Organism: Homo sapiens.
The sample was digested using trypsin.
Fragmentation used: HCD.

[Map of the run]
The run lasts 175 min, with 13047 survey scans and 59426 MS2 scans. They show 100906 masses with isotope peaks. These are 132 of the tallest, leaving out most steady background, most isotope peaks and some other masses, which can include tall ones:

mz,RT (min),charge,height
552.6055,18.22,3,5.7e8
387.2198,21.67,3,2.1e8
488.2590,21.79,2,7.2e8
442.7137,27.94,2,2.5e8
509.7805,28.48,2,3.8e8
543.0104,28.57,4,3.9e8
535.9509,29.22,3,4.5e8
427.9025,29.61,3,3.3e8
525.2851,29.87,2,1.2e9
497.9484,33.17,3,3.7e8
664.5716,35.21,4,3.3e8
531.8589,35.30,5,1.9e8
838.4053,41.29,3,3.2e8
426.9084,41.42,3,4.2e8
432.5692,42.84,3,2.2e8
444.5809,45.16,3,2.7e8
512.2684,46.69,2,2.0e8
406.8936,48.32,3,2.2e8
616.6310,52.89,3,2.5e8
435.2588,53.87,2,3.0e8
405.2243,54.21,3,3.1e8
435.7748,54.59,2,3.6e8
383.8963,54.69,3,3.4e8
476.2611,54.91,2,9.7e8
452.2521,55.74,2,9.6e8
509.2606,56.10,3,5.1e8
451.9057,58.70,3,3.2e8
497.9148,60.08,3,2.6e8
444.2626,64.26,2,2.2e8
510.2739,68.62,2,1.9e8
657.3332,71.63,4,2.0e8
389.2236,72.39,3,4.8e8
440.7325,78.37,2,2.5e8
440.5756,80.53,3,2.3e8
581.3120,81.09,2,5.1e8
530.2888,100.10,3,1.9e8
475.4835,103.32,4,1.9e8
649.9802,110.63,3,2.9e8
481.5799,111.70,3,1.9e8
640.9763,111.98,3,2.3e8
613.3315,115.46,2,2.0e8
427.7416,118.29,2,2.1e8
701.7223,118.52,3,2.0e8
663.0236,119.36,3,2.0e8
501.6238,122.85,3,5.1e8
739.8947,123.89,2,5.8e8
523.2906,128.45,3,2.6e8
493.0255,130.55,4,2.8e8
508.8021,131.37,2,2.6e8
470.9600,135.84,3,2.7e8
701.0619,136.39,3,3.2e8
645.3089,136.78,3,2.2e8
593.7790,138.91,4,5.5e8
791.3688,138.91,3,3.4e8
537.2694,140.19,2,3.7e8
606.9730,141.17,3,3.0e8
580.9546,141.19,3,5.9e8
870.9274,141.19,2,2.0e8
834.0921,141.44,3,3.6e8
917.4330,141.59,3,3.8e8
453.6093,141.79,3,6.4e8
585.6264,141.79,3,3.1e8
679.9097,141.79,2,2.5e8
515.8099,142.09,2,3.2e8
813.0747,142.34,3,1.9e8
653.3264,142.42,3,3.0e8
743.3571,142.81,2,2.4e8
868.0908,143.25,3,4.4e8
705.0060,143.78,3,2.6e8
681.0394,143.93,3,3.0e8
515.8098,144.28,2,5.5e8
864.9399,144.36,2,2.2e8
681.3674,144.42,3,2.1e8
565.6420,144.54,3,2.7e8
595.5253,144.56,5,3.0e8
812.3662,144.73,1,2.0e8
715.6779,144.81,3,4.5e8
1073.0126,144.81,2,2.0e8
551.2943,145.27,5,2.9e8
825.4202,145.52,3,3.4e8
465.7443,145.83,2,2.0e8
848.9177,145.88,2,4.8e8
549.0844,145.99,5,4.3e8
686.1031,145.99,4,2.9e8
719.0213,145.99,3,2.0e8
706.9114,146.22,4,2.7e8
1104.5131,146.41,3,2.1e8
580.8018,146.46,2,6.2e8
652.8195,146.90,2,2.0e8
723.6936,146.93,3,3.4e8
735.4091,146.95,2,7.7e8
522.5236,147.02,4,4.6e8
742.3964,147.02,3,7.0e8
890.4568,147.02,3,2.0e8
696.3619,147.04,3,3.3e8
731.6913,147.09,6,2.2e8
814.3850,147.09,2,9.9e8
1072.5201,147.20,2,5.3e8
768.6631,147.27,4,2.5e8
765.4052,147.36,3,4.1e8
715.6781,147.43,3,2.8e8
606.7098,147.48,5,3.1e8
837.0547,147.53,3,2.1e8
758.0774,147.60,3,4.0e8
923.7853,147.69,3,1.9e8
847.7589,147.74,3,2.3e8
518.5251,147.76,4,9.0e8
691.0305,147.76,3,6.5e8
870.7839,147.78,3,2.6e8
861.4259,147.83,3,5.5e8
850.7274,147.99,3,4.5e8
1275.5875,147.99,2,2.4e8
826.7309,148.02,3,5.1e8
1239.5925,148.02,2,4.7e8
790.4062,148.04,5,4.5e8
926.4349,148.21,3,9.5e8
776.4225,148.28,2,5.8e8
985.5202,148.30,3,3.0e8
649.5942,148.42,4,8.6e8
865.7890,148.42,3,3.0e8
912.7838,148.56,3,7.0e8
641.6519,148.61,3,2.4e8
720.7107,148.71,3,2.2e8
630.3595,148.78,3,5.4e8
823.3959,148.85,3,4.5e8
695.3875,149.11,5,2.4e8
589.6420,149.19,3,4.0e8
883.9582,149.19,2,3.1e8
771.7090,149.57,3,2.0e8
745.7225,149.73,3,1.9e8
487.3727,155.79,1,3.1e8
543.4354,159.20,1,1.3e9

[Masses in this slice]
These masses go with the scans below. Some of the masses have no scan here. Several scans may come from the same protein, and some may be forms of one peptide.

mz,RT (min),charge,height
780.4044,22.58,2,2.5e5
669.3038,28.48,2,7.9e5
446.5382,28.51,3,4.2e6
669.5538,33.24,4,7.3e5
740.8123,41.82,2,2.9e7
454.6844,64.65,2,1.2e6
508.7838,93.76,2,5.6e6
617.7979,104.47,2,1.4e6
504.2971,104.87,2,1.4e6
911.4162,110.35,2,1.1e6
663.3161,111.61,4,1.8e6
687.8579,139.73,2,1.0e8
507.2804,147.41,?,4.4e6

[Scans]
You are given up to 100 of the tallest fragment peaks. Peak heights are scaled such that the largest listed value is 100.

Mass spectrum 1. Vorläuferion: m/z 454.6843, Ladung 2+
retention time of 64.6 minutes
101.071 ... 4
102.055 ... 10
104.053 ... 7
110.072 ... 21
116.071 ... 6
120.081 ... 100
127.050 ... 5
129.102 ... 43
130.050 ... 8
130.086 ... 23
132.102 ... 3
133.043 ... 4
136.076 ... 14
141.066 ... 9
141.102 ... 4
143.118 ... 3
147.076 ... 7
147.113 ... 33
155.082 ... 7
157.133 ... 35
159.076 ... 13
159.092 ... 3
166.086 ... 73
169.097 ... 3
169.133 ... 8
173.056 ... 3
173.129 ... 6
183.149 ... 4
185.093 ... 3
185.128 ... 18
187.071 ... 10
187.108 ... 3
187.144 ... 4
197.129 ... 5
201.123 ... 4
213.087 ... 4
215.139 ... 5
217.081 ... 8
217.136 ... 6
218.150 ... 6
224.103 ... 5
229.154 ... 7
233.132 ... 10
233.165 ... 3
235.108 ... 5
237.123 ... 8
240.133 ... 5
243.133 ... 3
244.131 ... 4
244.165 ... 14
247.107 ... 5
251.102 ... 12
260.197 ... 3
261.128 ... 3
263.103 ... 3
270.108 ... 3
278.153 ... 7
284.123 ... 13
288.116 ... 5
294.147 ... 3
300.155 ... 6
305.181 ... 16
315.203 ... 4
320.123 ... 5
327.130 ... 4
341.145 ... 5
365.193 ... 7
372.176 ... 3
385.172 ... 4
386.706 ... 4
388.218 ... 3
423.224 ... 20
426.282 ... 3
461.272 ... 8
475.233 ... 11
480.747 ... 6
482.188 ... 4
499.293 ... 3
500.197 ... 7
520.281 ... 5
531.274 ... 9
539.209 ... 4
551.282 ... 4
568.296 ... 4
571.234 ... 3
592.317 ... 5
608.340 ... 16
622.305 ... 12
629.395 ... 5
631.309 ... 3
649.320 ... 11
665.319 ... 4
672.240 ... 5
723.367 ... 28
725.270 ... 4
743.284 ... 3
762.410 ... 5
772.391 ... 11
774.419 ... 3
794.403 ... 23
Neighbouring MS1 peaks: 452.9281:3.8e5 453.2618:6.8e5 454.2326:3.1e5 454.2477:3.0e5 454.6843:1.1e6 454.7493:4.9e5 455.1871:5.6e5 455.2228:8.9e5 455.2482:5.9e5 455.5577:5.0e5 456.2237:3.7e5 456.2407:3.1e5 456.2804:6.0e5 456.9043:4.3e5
Annotation: y(1) (166.09), y(2) (237.12), b(2) (173.06), b(3) (270.11), b(4) (327.13), b(7) (672.24), b(8) (743.28), b(6)-H2O (539.21), b(8)-H2O (725.27), internal-PGE (284.12), internal-GET (288.12), internal-GPGE (341.15), internal-PGET (385.17), internal-PGETD (500.20), internal-PGETDA (571.23), imm. E (102.06), imm. F (120.08)
Peptide call: DGPGETDAF [toss-up, 45%]
Source protein: Glutaminase kidney isoform, mitochondrial (GLS, O94925), if the peptide is right

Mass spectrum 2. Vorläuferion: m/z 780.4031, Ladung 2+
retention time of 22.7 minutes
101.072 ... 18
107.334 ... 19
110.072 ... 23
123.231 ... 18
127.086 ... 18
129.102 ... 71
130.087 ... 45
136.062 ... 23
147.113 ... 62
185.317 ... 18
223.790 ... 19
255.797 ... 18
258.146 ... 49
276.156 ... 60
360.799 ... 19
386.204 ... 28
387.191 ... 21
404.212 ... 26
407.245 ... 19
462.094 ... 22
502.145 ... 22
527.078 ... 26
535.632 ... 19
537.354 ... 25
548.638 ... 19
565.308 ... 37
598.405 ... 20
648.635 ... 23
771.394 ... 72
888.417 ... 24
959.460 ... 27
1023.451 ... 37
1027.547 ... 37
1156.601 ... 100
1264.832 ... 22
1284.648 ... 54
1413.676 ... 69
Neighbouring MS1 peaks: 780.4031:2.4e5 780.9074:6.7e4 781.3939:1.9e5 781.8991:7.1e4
Annotation: y(1) (147.11), y(2) (276.16), y(3) (404.21), y(9) (1023.45), b(5) (537.35), b(10) (1027.55), b(11) (1156.60), b(12) (1284.65), b(13) (1413.68), y(1)-H2O (129.10), y(1)-NH3 (130.09), y(2)-H2O (258.15), y(3)-H2O (386.20), y(3)-NH3 (387.19), a(2) (127.09), p-H2O(2+) (771.39), imm. Q (101.07)
Peptide call: GPLLRSQSTSEQEK [very likely, 90%]
Source protein: Breakpoint cluster region protein (BCR, P11274)

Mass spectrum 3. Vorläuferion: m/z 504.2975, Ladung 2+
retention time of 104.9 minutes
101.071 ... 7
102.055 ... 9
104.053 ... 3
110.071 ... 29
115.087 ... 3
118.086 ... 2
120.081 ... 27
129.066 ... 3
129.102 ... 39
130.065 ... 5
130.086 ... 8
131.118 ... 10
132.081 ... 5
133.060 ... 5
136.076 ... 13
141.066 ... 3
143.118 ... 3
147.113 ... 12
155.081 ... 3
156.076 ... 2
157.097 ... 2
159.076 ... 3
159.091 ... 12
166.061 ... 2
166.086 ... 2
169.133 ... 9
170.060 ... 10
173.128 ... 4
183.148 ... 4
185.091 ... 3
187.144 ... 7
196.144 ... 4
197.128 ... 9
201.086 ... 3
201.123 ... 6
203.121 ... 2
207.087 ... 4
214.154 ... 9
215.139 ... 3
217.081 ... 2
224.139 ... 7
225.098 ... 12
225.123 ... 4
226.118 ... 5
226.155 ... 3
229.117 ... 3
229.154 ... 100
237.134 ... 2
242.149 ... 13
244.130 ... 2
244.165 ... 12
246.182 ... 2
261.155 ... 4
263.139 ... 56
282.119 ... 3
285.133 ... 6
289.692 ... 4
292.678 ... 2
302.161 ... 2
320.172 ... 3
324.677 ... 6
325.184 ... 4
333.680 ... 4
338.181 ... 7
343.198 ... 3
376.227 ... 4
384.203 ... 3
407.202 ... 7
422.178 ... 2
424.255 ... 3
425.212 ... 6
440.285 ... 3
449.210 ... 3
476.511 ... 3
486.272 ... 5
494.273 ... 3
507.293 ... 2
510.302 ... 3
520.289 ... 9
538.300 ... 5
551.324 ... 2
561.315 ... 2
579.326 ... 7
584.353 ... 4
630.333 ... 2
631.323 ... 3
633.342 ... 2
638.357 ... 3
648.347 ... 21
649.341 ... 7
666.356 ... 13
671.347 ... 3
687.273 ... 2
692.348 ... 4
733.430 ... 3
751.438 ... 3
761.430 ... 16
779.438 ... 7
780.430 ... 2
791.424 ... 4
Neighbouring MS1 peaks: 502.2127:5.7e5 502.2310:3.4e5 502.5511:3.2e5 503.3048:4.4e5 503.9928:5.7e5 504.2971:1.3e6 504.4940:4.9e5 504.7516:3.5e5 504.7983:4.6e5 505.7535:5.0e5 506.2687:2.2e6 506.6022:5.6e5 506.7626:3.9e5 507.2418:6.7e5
Annotation: y(2) (229.15), b(2) (242.15), b(3) (343.20), b(5) (579.33), b(6) (666.36), b(6)(2+) (333.68), b(7) (779.44), b(2)-H2O (224.14), b(2)-NH3 (225.12), b(3)-H2O (325.18), b(4)-H2O (424.26), b(5)-H2O (561.32), b(6)-H2O (648.35), b(6)-H2O(2+) (324.68), b(7)-H2O (761.43), a(2) (214.15), a(6) (638.36), internal-TVH-H2O (320.17), internal-TVH (338.18), internal-TVHS (425.21), imm. Q (101.07), imm. H (110.07)
Peptide call: LQTVHSIPL [very likely, 95%]
Source protein: Breakpoint cluster region protein (BCR, P11274)

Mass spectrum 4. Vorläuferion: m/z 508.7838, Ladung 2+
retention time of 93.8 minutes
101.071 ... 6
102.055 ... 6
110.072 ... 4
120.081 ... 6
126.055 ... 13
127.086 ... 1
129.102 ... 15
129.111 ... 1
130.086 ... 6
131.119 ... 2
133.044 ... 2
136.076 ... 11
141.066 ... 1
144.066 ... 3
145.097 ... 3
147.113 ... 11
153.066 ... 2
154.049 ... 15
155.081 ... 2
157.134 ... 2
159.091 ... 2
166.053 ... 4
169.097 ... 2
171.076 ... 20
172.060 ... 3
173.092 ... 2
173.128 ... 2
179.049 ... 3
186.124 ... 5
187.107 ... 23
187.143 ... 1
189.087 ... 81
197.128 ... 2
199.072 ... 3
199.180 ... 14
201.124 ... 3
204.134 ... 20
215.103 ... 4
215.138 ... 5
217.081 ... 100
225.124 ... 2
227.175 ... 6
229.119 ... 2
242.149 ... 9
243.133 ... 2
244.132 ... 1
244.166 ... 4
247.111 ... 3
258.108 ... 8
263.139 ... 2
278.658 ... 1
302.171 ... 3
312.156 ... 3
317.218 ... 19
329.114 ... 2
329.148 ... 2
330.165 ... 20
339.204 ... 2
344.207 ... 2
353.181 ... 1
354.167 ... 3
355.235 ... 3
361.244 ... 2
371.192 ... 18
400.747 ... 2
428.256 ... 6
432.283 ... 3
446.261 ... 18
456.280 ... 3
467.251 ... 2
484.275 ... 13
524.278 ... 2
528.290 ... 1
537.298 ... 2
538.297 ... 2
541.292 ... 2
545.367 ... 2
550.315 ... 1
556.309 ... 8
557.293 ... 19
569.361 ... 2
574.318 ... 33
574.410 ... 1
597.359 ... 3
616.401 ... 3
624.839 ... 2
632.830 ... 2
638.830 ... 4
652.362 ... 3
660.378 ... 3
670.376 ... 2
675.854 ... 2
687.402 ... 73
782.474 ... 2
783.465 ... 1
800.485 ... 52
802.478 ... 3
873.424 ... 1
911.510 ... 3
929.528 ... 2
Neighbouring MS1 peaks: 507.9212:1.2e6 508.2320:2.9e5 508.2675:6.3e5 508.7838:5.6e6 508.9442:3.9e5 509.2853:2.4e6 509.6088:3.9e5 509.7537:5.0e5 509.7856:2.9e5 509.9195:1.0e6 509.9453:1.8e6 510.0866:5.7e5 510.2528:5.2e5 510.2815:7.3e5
Annotation: y(1) (147.11), y(2) (204.13), y(3) (317.22), y(4) (446.26), y(5) (574.32), y(6) (687.40), y(6)(2+) (344.21), y(7) (800.49), y(7)(2+) (400.75), y(8) (929.53), b(2) (217.08), b(3) (330.17), y(1)-H2O (129.10), y(1)-NH3 (130.09), y(2)-H2O (186.12), y(2)-NH3 (187.11), y(5)-H2O (556.31), y(5)-NH3 (557.29), y(5)-H2O(2+) (278.66), y(6)-NH3 (670.38), y(7)-H2O (782.47), y(7)-NH3 (783.47), y(8)-H2O (911.51), b(2)-H2O (199.07), b(3)-H2O (312.16), a(2) (189.09), a(3) (302.17), internal-IL-CO (199.18), internal-EI-CO (215.14), internal-EI-H2O (225.12), internal-IL (227.18), internal-LQ (242.15), internal-EI (243.13), internal-QE (258.11), internal-LQE-H2O (353.18), internal-ILQ (355.24), internal-LQE (371.19), internal-EILQ (484.28), imm. Q (101.07), imm. E (102.06)
Peptide call: SEILQELGK [near certain, 99%]
Source protein: Glutaminase kidney isoform, mitochondrial (GLS, O94925)

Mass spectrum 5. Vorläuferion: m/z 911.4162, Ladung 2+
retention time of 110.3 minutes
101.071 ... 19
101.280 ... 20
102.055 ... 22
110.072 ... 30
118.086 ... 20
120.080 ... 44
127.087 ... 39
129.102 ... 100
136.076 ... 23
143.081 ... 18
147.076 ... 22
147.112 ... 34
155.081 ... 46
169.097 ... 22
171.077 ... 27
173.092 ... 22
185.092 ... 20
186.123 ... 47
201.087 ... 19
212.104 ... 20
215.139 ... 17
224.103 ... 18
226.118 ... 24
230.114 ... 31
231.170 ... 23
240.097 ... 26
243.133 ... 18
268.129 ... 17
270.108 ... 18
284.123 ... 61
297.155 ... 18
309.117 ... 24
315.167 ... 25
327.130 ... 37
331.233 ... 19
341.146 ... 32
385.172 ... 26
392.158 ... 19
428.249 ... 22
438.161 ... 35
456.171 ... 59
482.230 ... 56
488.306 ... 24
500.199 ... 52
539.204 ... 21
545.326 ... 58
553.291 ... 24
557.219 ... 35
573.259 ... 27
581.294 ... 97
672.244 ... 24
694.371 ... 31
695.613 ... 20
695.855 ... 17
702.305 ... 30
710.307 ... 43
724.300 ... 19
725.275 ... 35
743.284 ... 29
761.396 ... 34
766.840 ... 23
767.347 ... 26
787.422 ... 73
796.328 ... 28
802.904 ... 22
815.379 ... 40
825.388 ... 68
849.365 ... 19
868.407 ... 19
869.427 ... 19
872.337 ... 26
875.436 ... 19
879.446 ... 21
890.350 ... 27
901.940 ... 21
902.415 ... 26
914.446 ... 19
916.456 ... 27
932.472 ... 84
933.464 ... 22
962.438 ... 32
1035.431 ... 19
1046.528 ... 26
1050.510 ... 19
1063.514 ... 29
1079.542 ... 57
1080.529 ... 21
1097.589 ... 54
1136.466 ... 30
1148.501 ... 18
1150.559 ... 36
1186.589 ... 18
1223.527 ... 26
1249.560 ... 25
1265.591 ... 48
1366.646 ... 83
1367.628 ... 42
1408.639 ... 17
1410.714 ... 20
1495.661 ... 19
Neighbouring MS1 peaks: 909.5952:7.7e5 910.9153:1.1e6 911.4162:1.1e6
Annotation: y(1) (118.09), y(2) (231.17), y(4) (488.31), y(5) (545.33), y(7) (761.40), y(8) (875.44), y(9) (932.47), y(10) (1079.54), y(11) (1150.56), y(12) (1265.59), y(13) (1366.65), y(16)(2+) (825.39), b(3) (270.11), b(4) (327.13), b(5) (456.17), b(6) (557.22), b(7) (672.24), b(8) (743.28), b(9) (890.35), b(16)(2+) (796.33), y(9)-H2O (914.45), b(4)-H2O (309.12), b(5)-H2O (438.16), b(6)-H2O (539.20), b(8)-H2O (725.28), b(9)-H2O (872.34), p-H2O(2+) (902.42), internal-GPG (212.10), internal-PGE (284.12), internal-EGK-H2O (297.16), internal-EGK (315.17), internal-GPGE (341.15), internal-PGET (385.17), internal-GKEL (428.25), internal-PGETD (500.20), imm. E (102.06), imm. F (120.08)
Peptide call: DGPGETDAFGNSEGKELV [very likely, 90%]
Source protein: Glutaminase kidney isoform, mitochondrial (GLS, O94925)

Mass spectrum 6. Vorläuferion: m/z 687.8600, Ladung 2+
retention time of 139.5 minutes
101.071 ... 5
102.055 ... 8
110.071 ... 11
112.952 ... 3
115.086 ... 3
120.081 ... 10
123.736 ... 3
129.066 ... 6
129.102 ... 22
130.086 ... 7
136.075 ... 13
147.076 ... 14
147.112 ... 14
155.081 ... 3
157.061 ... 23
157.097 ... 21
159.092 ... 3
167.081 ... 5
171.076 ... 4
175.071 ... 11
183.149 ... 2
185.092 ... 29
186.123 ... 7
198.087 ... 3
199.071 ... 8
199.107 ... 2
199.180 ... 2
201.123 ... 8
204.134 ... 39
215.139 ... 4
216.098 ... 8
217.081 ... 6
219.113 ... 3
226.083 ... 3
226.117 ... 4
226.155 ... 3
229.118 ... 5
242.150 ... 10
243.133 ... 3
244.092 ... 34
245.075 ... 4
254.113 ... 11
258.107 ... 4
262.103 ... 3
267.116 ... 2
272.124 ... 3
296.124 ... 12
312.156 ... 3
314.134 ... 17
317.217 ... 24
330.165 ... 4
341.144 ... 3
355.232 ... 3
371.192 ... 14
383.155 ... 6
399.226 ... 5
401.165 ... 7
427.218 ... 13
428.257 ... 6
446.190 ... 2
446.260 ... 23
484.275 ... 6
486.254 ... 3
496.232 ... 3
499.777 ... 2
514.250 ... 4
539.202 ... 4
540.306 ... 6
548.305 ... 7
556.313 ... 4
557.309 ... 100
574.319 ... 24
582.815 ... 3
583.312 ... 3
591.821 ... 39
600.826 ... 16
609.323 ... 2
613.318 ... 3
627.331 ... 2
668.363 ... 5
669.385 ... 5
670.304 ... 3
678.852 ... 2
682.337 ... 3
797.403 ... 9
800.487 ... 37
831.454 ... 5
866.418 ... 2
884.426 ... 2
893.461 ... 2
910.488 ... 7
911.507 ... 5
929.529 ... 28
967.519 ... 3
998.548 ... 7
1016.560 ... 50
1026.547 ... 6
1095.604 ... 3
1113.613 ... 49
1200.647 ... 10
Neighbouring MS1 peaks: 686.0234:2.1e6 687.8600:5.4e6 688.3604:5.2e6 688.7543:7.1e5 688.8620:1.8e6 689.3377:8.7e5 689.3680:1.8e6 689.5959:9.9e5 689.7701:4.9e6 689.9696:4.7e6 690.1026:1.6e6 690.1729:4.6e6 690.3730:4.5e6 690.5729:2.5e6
Compared with scan 4, the neutral mass is about 358.15 Da heavier. The peaks in common include scan 4's y(1), y(2), y(3), y(4), y(5), y(7) and y(8).
Annotation: y(1) (147.11), y(2) (204.13), y(3) (317.22), y(4) (446.26), y(5) (574.32), y(7) (800.49), y(8) (929.53), y(9) (1016.56), y(10) (1113.61), y(10)(2+) (557.31), y(11) (1200.65), y(11)(2+) (600.83), b(2) (175.07), b(3) (262.10), b(5) (446.19), y(1)-H2O (129.10), y(1)-NH3 (130.09), y(2)-H2O (186.12), y(5)-H2O (556.31), y(6)-H2O (669.39), y(9)-H2O (998.55), y(9)-H2O(2+) (499.78), y(10)-H2O (1095.60), y(10)-H2O(2+) (548.31), y(11)-H2O(2+) (591.82), b(2)-H2O (157.06), b(3)-H2O (244.09), b(4)-H2O (341.14), b(7)-H2O (670.30), a(2) (147.08), p-H2O(2+) (678.85), internal-SP-CO (157.10), internal-SP-H2O (167.08), internal-SP (185.09), internal-SE-H2O (199.07), internal-EI-CO (215.14), internal-SE (217.08), internal-LQ (242.15), internal-EI (243.13), internal-SSP-H2O (254.11), internal-QE (258.11), internal-SSP (272.12), internal-PSE-H2O (296.12), internal-SEI-H2O (312.16), internal-PSE (314.13), internal-SEI (330.17), internal-ILQ (355.23), internal-LQE (371.19), internal-SPSE (401.17), internal-PSEI (427.22), internal-EILQ (484.28), internal-PSEIL (540.31), internal-PSEILQ (668.36), imm. Q (101.07), imm. E (102.06)
Peptide call: SSSPSEILQELGK [near certain, 99%]
Source protein: Glutaminase kidney isoform, mitochondrial (GLS, O94925)

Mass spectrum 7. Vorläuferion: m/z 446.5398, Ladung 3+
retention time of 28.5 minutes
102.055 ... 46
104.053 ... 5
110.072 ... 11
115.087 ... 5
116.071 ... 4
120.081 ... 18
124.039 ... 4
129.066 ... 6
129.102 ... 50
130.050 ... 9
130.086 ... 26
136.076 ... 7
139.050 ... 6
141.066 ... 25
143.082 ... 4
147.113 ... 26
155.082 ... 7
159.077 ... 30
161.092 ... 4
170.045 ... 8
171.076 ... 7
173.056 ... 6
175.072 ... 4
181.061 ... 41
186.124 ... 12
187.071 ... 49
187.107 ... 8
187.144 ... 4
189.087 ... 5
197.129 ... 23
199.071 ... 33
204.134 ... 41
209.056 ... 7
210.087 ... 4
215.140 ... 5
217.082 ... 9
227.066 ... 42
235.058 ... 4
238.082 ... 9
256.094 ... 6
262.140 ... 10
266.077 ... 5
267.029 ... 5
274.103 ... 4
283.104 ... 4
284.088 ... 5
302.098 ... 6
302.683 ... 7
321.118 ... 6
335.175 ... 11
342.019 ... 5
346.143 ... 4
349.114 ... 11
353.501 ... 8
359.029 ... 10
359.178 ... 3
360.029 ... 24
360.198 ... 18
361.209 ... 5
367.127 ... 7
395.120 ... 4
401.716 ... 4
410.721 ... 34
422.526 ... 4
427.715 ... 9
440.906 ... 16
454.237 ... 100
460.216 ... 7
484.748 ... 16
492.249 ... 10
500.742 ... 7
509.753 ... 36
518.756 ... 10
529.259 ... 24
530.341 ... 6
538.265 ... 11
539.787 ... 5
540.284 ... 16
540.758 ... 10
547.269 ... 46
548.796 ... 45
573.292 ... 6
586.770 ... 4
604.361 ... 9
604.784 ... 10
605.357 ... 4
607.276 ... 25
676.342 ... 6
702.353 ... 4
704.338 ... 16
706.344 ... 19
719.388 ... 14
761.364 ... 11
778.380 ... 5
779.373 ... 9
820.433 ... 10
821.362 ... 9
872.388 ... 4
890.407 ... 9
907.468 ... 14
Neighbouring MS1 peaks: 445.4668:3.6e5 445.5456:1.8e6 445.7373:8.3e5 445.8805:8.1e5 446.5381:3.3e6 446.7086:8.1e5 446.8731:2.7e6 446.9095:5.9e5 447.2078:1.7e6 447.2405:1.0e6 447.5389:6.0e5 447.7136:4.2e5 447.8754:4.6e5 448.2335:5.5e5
Annotation: y(1) (147.11), y(2) (204.13), y(3) (335.18), y(5) (604.36), y(5)(2+) (302.68), y(6) (719.39), y(6)(2+) (360.20), y(7) (820.43), y(7)(2+) (410.72), y(8) (907.47), y(8)(2+) (454.24), y(9)(2+) (518.76), y(10)(2+) (547.27), y(11)(2+) (604.78), b(3) (302.10), y(1)-H2O (129.10), y(1)-NH3 (130.09), y(2)-H2O (186.12), y(2)-NH3 (187.11), y(7)-H2O(2+) (401.72), y(9)-H2O(2+) (509.75), y(10)-H2O(2+) (538.27), b(2)-H2O (227.07), b(3)-H2O (284.09), a(1) (102.06), a(2) (217.08), a(3) (274.10), internal-GE-CO (159.08), internal-ST-CO (161.09), internal-ST-H2O (171.08), internal-DG (173.06), internal-GE (187.07), internal-ST (189.09), internal-STDR (460.22), imm. M (104.05)
Peptide call: EDGESTDRLMGK [near certain, 99%]
Source protein: Breakpoint cluster region protein (BCR, P11274)

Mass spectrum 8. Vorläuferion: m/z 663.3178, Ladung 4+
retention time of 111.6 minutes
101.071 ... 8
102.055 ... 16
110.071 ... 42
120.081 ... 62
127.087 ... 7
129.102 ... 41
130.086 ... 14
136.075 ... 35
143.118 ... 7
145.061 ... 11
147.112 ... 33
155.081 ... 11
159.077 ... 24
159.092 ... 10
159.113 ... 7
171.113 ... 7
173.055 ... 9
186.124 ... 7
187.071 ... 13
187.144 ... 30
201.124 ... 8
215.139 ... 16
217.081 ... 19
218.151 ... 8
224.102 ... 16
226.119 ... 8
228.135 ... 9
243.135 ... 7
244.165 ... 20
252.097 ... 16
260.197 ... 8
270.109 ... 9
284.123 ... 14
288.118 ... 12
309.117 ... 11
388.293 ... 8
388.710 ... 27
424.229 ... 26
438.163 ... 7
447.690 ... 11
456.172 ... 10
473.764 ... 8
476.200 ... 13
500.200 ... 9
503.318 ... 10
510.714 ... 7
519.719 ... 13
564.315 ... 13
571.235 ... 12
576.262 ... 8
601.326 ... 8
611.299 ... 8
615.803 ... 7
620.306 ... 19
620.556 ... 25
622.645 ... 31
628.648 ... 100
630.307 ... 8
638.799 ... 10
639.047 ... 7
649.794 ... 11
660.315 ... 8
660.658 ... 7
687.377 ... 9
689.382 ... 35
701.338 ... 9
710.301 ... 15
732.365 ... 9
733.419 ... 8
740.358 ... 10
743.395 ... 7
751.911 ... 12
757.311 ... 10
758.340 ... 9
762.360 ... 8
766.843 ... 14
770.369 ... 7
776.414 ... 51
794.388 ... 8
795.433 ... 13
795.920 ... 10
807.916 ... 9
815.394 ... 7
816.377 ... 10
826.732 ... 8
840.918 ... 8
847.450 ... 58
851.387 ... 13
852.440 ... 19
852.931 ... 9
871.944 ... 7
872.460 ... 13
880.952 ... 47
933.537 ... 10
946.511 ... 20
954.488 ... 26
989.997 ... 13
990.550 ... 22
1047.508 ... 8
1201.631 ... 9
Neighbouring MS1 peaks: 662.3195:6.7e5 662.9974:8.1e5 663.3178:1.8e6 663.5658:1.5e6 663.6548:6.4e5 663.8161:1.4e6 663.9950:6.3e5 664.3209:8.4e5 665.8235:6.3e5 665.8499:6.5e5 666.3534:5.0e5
Relative to scan 5, the neutral mass is about 828.42 Da heavier. Shared peaks include scan 5's b(3) and b(5). Moved by the same mass: scan 5's y(1) to 946.51 (y(9) here).
Annotation: y(1) (147.11), y(2) (260.20), y(3) (388.29), y(4) (503.32), y(6) (689.38), y(7) (776.41), y(7)(2+) (388.71), y(8) (847.45), y(8)(2+) (424.23), y(9) (946.51), y(9)(2+) (473.76), y(13)(2+) (687.38), y(14)(2+) (751.91), y(15)(2+) (795.43), y(16)(2+) (852.44), y(17)(2+) (880.95), y(18)(2+) (954.49), y(19)(2+) (990.00), y(20)(2+) (1047.51), y(21)(3+) (732.37), y(23)(3+) (794.39), y(24)(3+) (826.73), y(24)(4+) (620.31), b(2) (173.06), b(3) (270.11), b(5) (456.17), y(1)-H2O (129.10), y(1)-NH3 (130.09), y(14)-NH3(2+) (743.40), y(17)-H2O(2+) (871.94), b(3)-H2O (252.10), b(4)-H2O (309.12), b(5)-H2O (438.16), a(2) (145.06), internal-PGE (284.12), internal-GET (288.12), internal-PGETD (500.20), internal-PGETDA (571.24), imm. E (102.06), imm. F (120.08), y(24)(4+) iso1 (620.56)
Peptide call: DGPGETDAFGNSEGKELVASGEN(deam)KIK [near certain, 99%]
Source protein: Glutaminase kidney isoform, mitochondrial (GLS, O94925)

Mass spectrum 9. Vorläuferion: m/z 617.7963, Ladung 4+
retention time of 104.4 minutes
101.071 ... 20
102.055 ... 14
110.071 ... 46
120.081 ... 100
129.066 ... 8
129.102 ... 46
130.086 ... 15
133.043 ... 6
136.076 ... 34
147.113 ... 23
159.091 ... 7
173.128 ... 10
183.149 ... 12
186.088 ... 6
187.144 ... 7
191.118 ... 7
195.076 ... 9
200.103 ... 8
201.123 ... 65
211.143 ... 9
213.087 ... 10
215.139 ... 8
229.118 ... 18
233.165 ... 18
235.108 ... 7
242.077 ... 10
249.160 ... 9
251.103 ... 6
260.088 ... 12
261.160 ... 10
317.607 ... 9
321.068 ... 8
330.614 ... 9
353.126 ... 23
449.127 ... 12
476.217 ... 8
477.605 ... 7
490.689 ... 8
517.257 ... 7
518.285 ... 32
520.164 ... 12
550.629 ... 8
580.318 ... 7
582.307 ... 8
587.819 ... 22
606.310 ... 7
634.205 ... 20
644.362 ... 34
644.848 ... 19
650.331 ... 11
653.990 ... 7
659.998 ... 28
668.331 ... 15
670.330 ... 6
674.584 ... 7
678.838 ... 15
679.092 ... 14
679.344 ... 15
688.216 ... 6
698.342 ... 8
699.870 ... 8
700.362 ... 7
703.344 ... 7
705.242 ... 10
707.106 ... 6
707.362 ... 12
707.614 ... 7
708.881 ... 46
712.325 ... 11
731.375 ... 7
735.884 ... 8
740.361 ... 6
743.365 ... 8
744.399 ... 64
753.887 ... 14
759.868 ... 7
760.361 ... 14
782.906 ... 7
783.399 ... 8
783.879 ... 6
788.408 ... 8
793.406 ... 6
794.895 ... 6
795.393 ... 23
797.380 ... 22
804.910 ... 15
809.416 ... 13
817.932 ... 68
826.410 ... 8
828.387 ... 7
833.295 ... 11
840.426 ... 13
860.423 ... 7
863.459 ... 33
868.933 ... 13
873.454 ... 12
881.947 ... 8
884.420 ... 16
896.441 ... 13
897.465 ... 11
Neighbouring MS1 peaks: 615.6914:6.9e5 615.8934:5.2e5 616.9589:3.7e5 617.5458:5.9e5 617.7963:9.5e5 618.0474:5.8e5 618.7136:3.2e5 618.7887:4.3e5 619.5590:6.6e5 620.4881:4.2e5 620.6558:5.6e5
Annotation: y(1) (147.11), y(2) (261.16), y(10)(2+) (587.82), y(11)(2+) (644.36), y(12)(2+) (708.88), y(13)(2+) (744.40), y(14)(2+) (817.93), b(2) (321.07), b(3) (449.13), b(4) (520.16), b(5) (634.21), b(6) (705.24), b(7) (833.30), y(1)-H2O (129.10), y(1)-NH3 (130.09), y(12)-H2O(2+) (699.87), y(12)-NH3(2+) (700.36), y(13)-NH3(2+) (735.88), y(14)-NH3(2+) (809.42), y(15)-NH3(2+) (873.45), b(6)-NH3 (688.22), a(1) (133.04), internal-QFAE (476.22), imm. Q (101.07), imm. E (102.06), imm. F (120.08)
Peptide call: C(cam)C(cam)QANAQFAEISENLRARSNK as its M+1 isotope [near certain, 99%]
Source protein: Breakpoint cluster region protein (BCR, P11274)

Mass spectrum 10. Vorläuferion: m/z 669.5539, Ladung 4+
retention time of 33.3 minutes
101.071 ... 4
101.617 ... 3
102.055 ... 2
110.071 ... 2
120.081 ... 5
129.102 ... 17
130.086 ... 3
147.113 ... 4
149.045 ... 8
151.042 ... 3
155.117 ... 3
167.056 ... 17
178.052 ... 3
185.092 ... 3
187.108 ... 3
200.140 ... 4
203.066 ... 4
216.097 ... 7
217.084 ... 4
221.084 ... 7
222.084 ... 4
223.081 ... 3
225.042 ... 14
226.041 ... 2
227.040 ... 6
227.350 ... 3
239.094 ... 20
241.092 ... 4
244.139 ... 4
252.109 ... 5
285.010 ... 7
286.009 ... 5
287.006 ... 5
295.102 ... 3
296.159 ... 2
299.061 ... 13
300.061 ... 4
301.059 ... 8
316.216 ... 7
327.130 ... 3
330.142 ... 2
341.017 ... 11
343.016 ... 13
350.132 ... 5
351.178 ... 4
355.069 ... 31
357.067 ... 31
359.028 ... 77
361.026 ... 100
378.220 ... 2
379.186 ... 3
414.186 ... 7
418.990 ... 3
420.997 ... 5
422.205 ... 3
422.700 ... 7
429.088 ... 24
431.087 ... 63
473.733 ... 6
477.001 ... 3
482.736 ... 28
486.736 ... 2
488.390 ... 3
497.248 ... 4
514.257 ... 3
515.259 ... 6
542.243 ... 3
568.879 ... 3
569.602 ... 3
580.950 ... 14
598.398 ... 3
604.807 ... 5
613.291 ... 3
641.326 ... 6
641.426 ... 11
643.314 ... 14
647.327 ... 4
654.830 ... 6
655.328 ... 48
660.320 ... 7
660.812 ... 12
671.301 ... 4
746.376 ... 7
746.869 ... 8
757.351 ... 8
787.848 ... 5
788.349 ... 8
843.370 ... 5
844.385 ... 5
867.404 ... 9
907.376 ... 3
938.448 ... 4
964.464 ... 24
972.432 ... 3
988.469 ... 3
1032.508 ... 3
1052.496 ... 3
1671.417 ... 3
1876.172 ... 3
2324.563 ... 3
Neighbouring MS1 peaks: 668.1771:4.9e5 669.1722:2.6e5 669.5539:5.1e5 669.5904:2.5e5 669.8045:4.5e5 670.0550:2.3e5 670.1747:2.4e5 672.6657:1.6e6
Annotation: y(1) (147.11), y(7) (867.40), y(8) (964.46), y(8)(2+) (482.74), y(9)(3+) (351.18), y(11)(2+) (613.29), y(14)(2+) (787.85), b(2) (244.14), b(5) (515.26), b(6) (643.31), b(7) (757.35), b(7)(2+) (379.19), b(8) (844.39), b(8)(2+) (422.70), b(9) (972.43), b(9)(2+) (486.74), b(23)(3+) (843.37), y(1)-H2O (129.10), y(1)-NH3 (130.09), y(8)-H2O(2+) (473.73), y(16)-NH3(2+) (907.38), b(5)-H2O (497.25), b(8)-NH3(2+) (414.19), b(10)-NH3(2+) (542.24), imm. Q (101.07), imm. H (110.07), imm. F (120.08), y(14)(2+) iso1 (788.35)
Peptide call: SRSPSQNSQQSFDSSSPPTPQC(cam)HK as its M+1 isotope [near certain, 99%]
Source protein: Breakpoint cluster region protein (BCR, P11274)

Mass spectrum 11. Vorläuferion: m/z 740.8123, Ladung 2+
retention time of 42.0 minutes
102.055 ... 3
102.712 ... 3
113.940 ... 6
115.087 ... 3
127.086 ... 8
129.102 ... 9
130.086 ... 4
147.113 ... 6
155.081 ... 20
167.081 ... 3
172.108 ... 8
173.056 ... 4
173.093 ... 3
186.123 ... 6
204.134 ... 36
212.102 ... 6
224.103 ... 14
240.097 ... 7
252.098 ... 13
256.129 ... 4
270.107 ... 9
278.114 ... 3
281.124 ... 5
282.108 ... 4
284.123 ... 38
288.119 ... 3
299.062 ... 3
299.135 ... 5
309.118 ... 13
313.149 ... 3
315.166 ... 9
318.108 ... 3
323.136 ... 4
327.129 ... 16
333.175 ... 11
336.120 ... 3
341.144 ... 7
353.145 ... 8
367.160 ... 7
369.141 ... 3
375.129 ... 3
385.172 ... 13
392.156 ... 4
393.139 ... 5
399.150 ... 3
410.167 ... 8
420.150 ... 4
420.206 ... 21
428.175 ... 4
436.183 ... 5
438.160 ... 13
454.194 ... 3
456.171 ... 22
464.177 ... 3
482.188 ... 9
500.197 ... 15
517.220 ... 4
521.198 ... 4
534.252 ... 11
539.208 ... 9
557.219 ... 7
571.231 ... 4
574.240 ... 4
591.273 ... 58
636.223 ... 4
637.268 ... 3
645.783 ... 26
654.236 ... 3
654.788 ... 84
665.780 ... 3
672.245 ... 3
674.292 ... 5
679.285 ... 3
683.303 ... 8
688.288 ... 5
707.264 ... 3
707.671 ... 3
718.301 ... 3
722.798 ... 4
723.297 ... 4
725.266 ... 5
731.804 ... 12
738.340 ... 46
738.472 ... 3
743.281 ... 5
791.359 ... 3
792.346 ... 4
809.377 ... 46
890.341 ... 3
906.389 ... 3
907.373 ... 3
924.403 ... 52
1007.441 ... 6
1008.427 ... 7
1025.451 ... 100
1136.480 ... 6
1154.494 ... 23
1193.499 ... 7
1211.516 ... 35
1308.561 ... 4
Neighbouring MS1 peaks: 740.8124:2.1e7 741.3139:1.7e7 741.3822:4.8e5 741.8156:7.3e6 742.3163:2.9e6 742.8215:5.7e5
Compared with scan 5, this peptide measures about 341.21 Da lighter. Shared peaks include that scan's b(3), b(4), b(5), b(6), b(7) and b(8). Shifted by that mass, divided by the ion's charge: scan 5's y(9) to 591.27 (y(6) here), y(10) to 738.34 (y(7) here), y(12) to 924.40 (y(9) here), y(13) to 1025.45 (y(10) here), y(16)(2+) to 654.79 (y(13)(2+) here).
Annotation: y(1) (147.11), y(2) (204.13), y(3) (333.18), y(4) (420.21), y(5) (534.25), y(6) (591.27), y(7) (738.34), y(8) (809.38), y(9) (924.40), y(10) (1025.45), y(11) (1154.49), y(12) (1211.52), y(13) (1308.56), y(13)(2+) (654.79), y(14)(2+) (683.30), b(2) (173.06), b(3) (270.11), b(4) (327.13), b(5) (456.17), b(6) (557.22), b(7) (672.25), b(8) (743.28), y(1)-H2O (129.10), y(1)-NH3 (130.09), y(2)-H2O (186.12), y(3)-H2O (315.17), y(5)-NH3 (517.22), y(6)-NH3 (574.24), y(8)-NH3 (792.35), y(9)-H2O (906.39), y(9)-NH3 (907.37), y(9)-NH3(2+) (454.19), y(10)-H2O (1007.44), y(10)-NH3 (1008.43), y(11)-H2O (1136.48), y(12)-H2O (1193.50), y(13)-H2O(2+) (645.78), y(14)-H2O(2+) (674.29), b(3)-H2O (252.10), b(4)-H2O (309.12), b(5)-H2O (438.16), b(6)-H2O (539.21), b(7)-H2O (654.24), b(8)-H2O (725.27), a(4) (299.14), a(5) (428.18), p-H2O(2+) (731.80), internal-GP-CO (127.09), internal-GP (155.08), internal-GPG (212.10), internal-PGE (284.12), internal-GET (288.12), internal-GPGE (341.14), internal-PGET (385.17), internal-PGETD (500.20), internal-PGETDA (571.23), imm. E (102.06)
Peptide call: DGPGETDAFGNSEGK [near certain, 99%]
Source protein: Glutaminase kidney isoform, mitochondrial (GLS, O94925)

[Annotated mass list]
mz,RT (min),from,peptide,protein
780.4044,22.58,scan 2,GPLLRSQSTSEQEK,BCR
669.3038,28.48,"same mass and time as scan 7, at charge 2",EDGESTDRLMGK,BCR
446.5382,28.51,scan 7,EDGESTDRLMGK,BCR
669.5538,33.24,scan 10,SRSPSQNSQQSFDSSSPPTPQC(cam)HK as its M+1 isotope,BCR
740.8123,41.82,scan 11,DGPGETDAFGNSEGK,GLS
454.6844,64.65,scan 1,DGPGETDAF (only a guess),"GLS, if the peptide is right"
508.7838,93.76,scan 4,SEILQELGK,GLS
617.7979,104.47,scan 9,C(cam)C(cam)QANAQFAEISENLRARSNK as its M+1 isotope,BCR
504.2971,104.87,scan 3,LQTVHSIPL,BCR
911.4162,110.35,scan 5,DGPGETDAFGNSEGKELV,GLS
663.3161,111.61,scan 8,DGPGETDAFGNSEGKELVASGEN(deam)KIK,GLS
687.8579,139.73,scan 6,SSSPSEILQELGK,GLS
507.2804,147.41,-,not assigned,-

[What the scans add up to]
- Scans 2, 3, 7, 9 and 10: 5 peptides of Breakpoint cluster region protein (BCR, P11274). These scans cover residues 294-307, 367-390, 608-628, 889-897 and 989-1000 of its 1271 residues.
- Scans 4, 5, 6, 8 and 11: 5 peptides of Glutaminase kidney isoform, mitochondrial (GLS, O94925). These scans cover residues 73-85 and 107-132 of its 669 residues. Scan 1 may belong here too.